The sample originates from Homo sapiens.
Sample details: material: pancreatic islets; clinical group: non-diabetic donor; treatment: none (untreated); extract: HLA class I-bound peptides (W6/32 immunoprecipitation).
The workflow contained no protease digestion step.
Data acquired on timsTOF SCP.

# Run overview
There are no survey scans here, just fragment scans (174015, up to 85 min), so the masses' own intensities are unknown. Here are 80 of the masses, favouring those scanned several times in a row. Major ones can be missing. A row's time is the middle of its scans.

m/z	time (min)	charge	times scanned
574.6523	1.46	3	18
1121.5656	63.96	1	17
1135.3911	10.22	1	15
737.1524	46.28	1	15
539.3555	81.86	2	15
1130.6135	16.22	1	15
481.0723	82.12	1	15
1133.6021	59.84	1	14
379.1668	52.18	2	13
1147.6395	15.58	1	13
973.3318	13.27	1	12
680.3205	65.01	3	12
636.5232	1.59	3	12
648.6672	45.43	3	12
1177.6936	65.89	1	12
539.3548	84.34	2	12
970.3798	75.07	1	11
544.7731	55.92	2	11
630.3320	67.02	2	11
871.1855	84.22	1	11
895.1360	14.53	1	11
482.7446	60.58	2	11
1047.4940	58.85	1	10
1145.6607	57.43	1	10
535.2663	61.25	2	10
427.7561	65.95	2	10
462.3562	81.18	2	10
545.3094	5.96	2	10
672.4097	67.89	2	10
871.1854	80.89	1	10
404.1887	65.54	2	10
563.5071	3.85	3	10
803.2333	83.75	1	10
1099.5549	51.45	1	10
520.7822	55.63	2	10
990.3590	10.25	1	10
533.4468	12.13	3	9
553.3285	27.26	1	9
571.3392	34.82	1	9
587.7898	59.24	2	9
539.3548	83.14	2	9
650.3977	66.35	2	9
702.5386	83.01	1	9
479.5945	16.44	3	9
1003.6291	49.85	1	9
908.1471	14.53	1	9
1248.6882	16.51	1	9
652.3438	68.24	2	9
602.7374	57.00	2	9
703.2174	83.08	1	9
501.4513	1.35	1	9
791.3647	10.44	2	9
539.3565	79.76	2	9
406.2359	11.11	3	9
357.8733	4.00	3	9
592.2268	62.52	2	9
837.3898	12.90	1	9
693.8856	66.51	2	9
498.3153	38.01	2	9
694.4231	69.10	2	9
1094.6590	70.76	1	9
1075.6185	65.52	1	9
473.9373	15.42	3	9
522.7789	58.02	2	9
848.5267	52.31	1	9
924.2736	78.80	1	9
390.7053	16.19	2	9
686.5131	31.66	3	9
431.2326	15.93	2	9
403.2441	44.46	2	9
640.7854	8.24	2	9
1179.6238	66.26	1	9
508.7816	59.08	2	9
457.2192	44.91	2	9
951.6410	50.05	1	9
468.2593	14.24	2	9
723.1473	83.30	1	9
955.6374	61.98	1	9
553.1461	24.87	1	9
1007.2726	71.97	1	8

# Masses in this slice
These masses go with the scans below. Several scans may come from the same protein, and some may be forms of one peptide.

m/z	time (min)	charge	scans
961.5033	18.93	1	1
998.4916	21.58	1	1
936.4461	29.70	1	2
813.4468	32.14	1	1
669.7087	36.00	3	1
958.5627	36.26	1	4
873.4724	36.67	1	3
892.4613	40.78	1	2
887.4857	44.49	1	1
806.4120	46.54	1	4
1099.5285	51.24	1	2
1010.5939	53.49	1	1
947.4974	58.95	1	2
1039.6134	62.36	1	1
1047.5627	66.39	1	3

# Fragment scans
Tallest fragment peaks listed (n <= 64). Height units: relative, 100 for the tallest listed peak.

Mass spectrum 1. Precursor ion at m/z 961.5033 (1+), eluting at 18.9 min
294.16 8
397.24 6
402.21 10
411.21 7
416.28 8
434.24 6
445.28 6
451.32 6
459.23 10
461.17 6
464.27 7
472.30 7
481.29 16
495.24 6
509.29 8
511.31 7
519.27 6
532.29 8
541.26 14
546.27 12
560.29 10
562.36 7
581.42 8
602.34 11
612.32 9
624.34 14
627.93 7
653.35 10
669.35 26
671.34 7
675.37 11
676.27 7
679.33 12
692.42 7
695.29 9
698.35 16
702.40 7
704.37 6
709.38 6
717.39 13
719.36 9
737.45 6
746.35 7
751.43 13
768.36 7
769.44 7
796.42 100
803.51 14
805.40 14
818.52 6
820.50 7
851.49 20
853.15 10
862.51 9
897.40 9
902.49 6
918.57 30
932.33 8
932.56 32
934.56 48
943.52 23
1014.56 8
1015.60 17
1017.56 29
Rank 1: GVMKSGHVF - 0.99
Fragment ions: 796.42: b8, 805.40: y7, 546.27: y5, 679.33: b7-H2O, 560.29: b6, 402.21: y3, 459.23: y4, 294.16: internal-GHV, 532.29: a6

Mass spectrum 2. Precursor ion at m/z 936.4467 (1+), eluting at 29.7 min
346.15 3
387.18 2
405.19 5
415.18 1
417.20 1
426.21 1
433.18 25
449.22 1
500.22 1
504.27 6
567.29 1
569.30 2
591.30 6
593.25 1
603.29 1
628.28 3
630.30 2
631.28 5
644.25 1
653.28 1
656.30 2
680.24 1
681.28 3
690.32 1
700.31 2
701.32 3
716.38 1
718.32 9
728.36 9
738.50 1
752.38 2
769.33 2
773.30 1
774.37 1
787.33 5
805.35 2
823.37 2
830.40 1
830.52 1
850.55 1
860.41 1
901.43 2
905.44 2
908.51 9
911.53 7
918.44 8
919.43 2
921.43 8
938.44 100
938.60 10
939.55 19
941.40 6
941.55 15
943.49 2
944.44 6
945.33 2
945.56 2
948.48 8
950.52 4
Rank 1: [Gln->pyro-Glu]-QPHSPTSSL - 0.99
Fragment ions: 433.18: b4, 718.32: b7, 728.36: y7, 918.44: precursor-H2O, 504.27: y5, 591.30: y6, 787.33: b8-H2O, 631.28: b6, 405.19: a4, 346.15: b3, 919.43: precursor-NH3, 700.31: b7-H2O, 805.35: b8, 603.29: a6, 415.18: b4-H2O, 690.32: a7

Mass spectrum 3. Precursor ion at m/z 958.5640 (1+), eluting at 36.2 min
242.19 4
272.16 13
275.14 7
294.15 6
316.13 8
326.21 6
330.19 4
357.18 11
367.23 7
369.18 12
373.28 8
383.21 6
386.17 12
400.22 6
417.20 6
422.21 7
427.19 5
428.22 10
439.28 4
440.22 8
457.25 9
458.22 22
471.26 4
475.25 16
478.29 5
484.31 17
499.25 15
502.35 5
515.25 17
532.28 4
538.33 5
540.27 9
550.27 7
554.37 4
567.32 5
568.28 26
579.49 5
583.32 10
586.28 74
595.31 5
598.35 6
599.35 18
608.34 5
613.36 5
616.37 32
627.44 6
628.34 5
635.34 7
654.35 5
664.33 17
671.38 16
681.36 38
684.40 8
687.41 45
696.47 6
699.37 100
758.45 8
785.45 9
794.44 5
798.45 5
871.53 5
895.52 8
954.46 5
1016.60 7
Rank 1: SLAADQLLK - 0.99
Fragment ions: 699.37: b7, 586.28: b6, 687.41: y6, 681.36: b7-H2O, 616.37: y5, 568.28: b6-H2O, 458.22: b5, 484.31: y4-NH3, 671.38: a7, 272.16: b3, 386.17: internal-AADQ, 357.18: internal-DQL, 428.22: internal-ADQL, 440.22: b5-H2O, 758.45: y7, 373.28: y3, 871.53: y8, 794.44: b8-H2O, 242.19: y2-H2O

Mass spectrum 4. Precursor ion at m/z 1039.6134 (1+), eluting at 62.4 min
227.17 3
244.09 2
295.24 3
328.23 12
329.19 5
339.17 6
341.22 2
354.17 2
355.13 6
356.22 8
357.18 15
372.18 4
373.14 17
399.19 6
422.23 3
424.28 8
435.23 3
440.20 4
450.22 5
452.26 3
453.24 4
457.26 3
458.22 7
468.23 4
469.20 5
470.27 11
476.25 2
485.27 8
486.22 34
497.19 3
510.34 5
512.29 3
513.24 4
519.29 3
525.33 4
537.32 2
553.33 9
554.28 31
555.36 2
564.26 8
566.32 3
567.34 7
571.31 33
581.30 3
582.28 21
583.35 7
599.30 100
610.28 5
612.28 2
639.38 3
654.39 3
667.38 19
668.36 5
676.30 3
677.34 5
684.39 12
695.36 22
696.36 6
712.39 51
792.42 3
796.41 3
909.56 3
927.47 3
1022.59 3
Rank 1: ILEENIPVL - 0.99
Fragment ions: 599.30: b5, 712.39: b6, 486.22: internal-LEEN, 571.31: a5, 695.36: b6-NH3, 582.28: b5-NH3, 667.38: y6-NH3, 373.14: internal-EEN, 357.18: internal-ENI, 684.39: y6, 328.23: y3, 485.27: b4, 356.22: b3, 696.36: b6-NH3 isotope, 339.17: internal-ENI-H2O, 355.13: internal-EEN-H2O, 372.18: internal-LEE, 792.42: b7-NH3, 1022.59: precursor-NH3, 227.17: b2, 796.41: y7-NH3, 581.30: b5-H2O, 555.36: y5, 244.09: internal-EN

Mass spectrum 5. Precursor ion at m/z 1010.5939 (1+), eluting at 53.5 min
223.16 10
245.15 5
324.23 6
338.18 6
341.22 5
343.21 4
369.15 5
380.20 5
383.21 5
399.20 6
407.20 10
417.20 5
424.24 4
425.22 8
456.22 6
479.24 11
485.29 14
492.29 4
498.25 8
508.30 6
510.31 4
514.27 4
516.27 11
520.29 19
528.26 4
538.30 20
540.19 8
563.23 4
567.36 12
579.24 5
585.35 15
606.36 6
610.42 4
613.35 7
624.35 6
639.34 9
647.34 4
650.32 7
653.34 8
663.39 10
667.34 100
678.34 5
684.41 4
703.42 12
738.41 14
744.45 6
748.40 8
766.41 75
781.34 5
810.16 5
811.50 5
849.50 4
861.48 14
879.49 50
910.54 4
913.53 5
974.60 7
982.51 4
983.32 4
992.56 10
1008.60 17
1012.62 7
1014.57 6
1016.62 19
Rank 1: HLSSIEVLI - 0.99
Fragment ions: 667.34: b6, 766.41: b7, 879.49: b8, 538.30: b5, 520.29: b5-H2O, 861.48: b8-H2O, 738.41: a7, 223.16: a2, 407.20: b4-H2O, 639.34: a6, 425.22: b4, 748.40: b7-H2O, 338.18: b3, 417.20: internal-SSIE, 510.31: a5

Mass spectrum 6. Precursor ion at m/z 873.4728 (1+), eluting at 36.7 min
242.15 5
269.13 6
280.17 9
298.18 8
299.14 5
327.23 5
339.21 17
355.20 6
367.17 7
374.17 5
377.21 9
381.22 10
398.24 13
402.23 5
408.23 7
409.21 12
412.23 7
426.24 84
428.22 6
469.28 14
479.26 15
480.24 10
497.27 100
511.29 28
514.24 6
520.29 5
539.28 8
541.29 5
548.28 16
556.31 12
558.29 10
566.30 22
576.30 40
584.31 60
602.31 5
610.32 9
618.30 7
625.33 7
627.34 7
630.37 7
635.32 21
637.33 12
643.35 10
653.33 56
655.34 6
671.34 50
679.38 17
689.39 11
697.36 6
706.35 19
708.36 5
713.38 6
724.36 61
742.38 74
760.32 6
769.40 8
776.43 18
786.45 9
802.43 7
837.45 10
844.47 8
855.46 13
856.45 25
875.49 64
Rank 1: SPLQASSAL - 0.99
Fragment ions: 497.27: b5, 426.24: b4, 742.38: b8, 724.36: b8-H2O, 584.31: b6, 653.33: b7-H2O, 671.34: b7, 576.30: y6, 856.45: precursor-NH3, 566.30: b6-H2O, 339.21: internal-PLQ, 479.26: b5-H2O, 469.28: a5, 398.24: a4, 855.46: precursor-H2O, 556.31: a6, 409.21: b4-NH3, 689.39: y7, 480.24: b5-NH3, 643.35: a7, 558.29: y6-H2O, 786.45: y8, 377.21: y4, 298.18: b3, 769.40: y8-NH3, 408.23: b4-H2O, 374.17: internal-QASS, 242.15: internal-LQ

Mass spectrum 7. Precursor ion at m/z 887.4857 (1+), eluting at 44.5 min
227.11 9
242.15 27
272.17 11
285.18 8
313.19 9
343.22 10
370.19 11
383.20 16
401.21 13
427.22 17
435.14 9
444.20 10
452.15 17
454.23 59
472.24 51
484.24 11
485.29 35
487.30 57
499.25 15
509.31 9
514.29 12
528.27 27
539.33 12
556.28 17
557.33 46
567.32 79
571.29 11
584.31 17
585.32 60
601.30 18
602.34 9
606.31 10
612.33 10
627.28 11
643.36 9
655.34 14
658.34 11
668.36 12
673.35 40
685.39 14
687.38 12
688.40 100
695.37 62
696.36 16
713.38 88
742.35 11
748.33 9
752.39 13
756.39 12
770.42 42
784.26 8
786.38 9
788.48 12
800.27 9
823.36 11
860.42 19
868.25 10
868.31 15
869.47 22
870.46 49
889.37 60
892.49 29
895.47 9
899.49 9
Rank 1: TLGEALQGV - 0.99
Fragment ions: 713.38: b7, 567.32: b6-H2O, 695.37: b7-H2O, 585.32: b6, 454.23: b5-H2O, 487.30: y5, 472.24: b5, 870.46: precursor-NH3, 557.33: a6, 770.42: b8, 673.35: y7, 242.15: internal-LQ, 869.47: precursor-H2O, 696.36: b7-NH3, 383.20: b4-H2O, 685.39: a7, 655.34: y7-H2O, 401.21: b4, 752.39: b8-H2O, 272.17: b3, 313.19: internal-ALQ

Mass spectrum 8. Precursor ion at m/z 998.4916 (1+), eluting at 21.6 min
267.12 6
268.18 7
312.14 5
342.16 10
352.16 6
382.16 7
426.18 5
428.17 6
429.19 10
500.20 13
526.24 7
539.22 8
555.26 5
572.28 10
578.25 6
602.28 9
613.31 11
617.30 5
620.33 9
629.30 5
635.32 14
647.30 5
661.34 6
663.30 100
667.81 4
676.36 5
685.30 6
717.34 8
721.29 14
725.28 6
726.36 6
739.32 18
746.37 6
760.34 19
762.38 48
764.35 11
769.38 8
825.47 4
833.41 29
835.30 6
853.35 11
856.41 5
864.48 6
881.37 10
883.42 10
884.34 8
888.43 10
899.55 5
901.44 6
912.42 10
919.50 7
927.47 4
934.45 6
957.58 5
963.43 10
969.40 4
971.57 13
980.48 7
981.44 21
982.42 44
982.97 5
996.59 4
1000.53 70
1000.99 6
Rank 1: PHSGFHVAF - 0.99
Fragment ions: 663.30: b6, 762.38: b7, 833.41: b8, 981.44: precursor-NH3, 883.42: y8-H2O, 429.19: internal-HSGF, 342.16: internal-GFH, 620.33: y5, 980.48: precursor-H2O, 526.24: b5, 746.37: y7-H2O, 901.44: y8

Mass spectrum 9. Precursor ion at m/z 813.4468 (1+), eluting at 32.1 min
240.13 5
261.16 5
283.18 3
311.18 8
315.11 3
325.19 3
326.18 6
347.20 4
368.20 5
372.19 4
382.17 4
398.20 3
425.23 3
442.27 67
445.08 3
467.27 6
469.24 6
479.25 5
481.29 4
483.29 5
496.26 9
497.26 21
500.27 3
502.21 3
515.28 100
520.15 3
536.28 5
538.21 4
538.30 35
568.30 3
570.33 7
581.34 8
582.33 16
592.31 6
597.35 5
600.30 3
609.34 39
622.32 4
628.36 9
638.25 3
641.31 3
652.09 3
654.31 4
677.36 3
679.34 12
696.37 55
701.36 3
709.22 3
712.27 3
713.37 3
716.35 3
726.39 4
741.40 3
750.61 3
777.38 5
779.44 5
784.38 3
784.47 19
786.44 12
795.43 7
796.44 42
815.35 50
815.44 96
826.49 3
Rank 1: GQIPAAASV - 0.95
Fragment ions: 515.28: y6, 696.37: b8, 796.44: precursor-NH3, 609.34: b7, 538.30: b6, 497.26: y6-H2O, 679.34: b8-NH3, 628.36: y7, 581.34: a7, 311.18: internal-PAAA, 795.43: precursor-H2O, 592.31: b7-NH3, 467.27: b5, 240.13: internal-PAA, 347.20: y4, 398.20: internal-PAAAS

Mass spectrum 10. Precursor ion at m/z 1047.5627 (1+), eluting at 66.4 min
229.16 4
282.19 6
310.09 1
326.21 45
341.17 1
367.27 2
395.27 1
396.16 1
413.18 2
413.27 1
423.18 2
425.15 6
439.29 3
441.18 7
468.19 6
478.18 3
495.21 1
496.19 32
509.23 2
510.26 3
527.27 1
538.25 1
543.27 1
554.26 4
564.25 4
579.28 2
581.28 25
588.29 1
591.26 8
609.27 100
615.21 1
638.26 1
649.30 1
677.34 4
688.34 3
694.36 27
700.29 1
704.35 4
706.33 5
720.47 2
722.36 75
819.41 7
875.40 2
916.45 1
Rank 1: YLMNSIPLP - 0.80
Fragment ions: 609.27: b5, 722.36: b6, 326.21: y3, 694.36: a6, 581.28: a5, 591.26: b5-H2O, 819.41: b7, 229.16: y2, 704.35: b6-H2O, 439.29: y4

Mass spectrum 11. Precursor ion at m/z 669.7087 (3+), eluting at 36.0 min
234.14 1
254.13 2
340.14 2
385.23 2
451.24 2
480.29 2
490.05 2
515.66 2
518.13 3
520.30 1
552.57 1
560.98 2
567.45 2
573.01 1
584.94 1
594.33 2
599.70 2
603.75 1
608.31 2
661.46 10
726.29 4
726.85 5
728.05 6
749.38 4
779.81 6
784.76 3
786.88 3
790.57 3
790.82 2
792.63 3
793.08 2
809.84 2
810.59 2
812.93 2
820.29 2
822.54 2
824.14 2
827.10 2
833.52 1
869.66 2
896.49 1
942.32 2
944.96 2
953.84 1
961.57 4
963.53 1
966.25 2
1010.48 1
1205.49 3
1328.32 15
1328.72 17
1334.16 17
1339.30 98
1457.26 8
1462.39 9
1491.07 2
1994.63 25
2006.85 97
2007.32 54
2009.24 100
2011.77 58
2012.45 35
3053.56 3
Rank 1: no confident match

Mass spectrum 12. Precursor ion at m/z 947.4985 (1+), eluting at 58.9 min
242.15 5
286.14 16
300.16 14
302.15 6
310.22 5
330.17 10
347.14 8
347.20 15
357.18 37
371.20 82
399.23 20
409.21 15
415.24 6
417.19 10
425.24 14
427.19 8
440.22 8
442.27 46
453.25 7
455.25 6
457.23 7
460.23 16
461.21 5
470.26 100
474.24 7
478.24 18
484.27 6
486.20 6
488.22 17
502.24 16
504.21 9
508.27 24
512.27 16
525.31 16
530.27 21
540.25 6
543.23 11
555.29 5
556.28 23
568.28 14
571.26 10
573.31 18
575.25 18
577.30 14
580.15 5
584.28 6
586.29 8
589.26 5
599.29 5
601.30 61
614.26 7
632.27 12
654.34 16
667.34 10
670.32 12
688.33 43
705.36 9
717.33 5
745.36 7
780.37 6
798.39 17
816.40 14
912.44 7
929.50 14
Rank 1: ALADVMSQL - 0.80; alternatively LNELMSQI - 0.20
Different peptides fit this precursor.
Fragment ions under the best match: 470.26: b5, 371.20: b4, 601.30: b6, 442.27: a5, 688.33: b7, 399.23: internal-LADV, 573.31: a6, 478.24: y4, 798.39: b8-H2O, 460.23: y4-H2O, 286.14: internal-ADV, 347.20: y3, 577.30: y5, 300.16: internal-LAD, 929.50: precursor-H2O, 816.40: b8, 670.32: b7-H2O, 417.19: internal-ADVM, 347.14: internal-MSQ, 745.36: y7-H2O, 242.15: y2-H2O, 461.21: y4-NH3

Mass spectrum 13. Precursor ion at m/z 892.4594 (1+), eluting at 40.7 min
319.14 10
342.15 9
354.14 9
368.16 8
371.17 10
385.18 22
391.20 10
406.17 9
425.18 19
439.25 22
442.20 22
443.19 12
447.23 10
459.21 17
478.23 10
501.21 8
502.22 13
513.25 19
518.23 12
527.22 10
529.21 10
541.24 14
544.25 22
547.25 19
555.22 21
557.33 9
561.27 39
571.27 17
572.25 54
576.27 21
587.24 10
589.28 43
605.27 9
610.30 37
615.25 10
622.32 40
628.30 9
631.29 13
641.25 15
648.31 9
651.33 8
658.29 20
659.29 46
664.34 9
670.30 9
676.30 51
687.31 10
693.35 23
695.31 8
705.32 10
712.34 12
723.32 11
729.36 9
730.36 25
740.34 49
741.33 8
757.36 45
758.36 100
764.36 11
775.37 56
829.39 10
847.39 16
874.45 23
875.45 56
Rank 1: AQANGFSVV - 0.99
Fragment ions: 775.37: b8, 572.25: b6-NH3, 676.30: b7, 659.29: b7-NH3, 757.36: b8-H2O, 589.28: b6, 622.32: y6, 561.27: a6, 874.45: precursor-H2O, 693.35: y7, 442.20: b5, 385.18: b4, 658.29: b7-H2O, 425.18: b5-NH3, 391.20: internal-GFSV, 319.14: internal-NGF, 371.17: internal-QANG, 406.17: internal-NGFS, 648.31: a7, 368.16: b4-NH3

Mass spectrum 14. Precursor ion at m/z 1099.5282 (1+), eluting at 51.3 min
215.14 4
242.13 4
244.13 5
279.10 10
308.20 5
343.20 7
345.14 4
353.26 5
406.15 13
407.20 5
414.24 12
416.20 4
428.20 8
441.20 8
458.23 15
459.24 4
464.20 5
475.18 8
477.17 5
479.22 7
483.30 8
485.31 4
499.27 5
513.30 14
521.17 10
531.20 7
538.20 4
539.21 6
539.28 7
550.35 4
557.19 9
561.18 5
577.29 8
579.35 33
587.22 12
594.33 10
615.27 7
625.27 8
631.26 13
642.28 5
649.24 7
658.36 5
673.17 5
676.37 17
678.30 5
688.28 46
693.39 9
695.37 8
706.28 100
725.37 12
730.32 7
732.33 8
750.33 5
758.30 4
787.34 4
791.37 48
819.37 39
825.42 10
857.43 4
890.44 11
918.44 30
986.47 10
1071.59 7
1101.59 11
Rank 1: [Gln->pyro-Glu]-QMYDKGLVY - 0.99
Fragment ions: 706.28: b6, 791.37: a7, 688.28: b6-H2O, 819.37: b7, 579.35: y5, 918.44: b8, 676.37: y6-H2O, 631.26: b5-H2O, 406.15: b3, 414.24: internal-DKGL, 890.44: a8, 521.17: b4, 279.10: internal-YD, 244.13: internal-DK, 407.20: internal-YDK, 678.30: a6, 857.43: y7
Looks chimeric with: LPPSGSWQDL (1+), giving 308.20: b3, 539.28: b6, 725.37: b7, 986.47: y9

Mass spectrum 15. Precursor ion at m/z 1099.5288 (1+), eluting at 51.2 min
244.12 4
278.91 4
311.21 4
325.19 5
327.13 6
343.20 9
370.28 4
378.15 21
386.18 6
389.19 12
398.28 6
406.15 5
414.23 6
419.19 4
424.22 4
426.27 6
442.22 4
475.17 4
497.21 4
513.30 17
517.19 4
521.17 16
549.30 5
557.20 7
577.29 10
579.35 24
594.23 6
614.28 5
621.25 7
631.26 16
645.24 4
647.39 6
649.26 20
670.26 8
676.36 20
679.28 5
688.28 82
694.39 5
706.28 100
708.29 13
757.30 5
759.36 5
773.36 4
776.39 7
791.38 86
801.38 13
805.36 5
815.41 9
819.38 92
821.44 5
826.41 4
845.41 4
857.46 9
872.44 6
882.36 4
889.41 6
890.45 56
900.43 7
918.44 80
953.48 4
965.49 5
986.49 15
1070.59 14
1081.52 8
Same precursor as scan 14 and at about the same time. Recurring here: that scan's b3, b4, b6, b7, b8 and y5.
Rank 1: [Gln->pyro-Glu]-QMYDKGLVY - 0.99
Fragment ions: 706.28: b6, 819.38: b7, 791.38: a7, 688.28: b6-H2O, 918.44: b8, 890.45: a8, 579.35: y5, 378.15: a3, 676.36: y6-H2O, 649.26: b5, 631.26: b5-H2O, 521.17: b4, 801.38: b7-H2O, 857.46: y7, 1081.52: precursor-H2O, 900.43: b8-H2O, 398.28: internal-KGLV, 414.23: internal-DKGL, 694.39: y6, 406.15: b3

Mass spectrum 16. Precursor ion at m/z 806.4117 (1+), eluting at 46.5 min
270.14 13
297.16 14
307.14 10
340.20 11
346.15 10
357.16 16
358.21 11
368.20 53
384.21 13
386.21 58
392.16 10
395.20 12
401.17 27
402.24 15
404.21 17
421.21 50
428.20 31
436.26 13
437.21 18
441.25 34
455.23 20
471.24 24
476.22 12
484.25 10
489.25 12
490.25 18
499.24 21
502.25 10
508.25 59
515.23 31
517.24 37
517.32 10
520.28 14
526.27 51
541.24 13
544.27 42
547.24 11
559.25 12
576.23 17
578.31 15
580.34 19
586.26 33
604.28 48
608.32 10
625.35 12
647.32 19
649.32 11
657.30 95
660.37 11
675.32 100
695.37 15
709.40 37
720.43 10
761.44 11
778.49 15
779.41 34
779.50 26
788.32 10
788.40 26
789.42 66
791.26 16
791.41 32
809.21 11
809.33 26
Rank 1: AVSQMSAL - 0.70; alternatively GAASVMSAL - 0.15; alternatively SLANMSAI - 0.10
Different peptides fit this precursor.
Fragment ions under the best match: 675.32: b7, 657.30: b7-H2O, 386.21: b4, 368.20: b4-H2O, 421.21: y4, 604.28: b6, 517.24: b5, 586.26: b6-H2O, 788.40: precursor-H2O, 499.24: b5-H2O, 647.32: a7, 489.25: a5, 358.21: a4

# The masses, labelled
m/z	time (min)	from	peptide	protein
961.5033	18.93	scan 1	GVMKSGHVF	METAP1
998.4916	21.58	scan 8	PHSGFHVAF	MICU2
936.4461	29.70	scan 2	[Gln->pyro-Glu]-QPHSPTSSL	AMOT
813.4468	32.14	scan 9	GQIPAAASV	AMOT
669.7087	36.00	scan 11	not assigned	-
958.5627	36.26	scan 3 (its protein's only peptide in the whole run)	SLAADQLLK	SRSF11 (rests on one peptide)
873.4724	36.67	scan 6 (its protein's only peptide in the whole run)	SPLQASSAL	DOT1L (rests on one peptide)
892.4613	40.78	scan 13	AQANGFSVV	METAP1
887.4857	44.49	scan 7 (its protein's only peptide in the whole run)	TLGEALQGV	TM9SF3 (rests on one peptide)
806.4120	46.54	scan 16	AVSQMSAL (uncertain)	-
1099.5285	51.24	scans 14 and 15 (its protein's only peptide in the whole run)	[Gln->pyro-Glu]-QMYDKGLVY	IARS2 (rests on one peptide)
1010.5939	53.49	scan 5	HLSSIEVLI	DDX27
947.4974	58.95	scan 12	ALADVMSQL (uncertain)	DDX27, if the peptide is right
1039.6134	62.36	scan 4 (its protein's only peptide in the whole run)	ILEENIPVL	BCAS4 (rests on one peptide)
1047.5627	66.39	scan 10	YLMNSIPLP (uncertain)	-

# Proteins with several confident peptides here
- Scans 1 and 13: 2 peptides of Methionine aminopeptidase 1 (METAP1, P53582). These scans cover residues 280-288 and 316-324 of its 386 residues.
- Scans 2 and 9: 2 peptides of Angiomotin (AMOT, Q4VCS5). These scans cover residues 306-314 and 945-953 of its 1084 residues.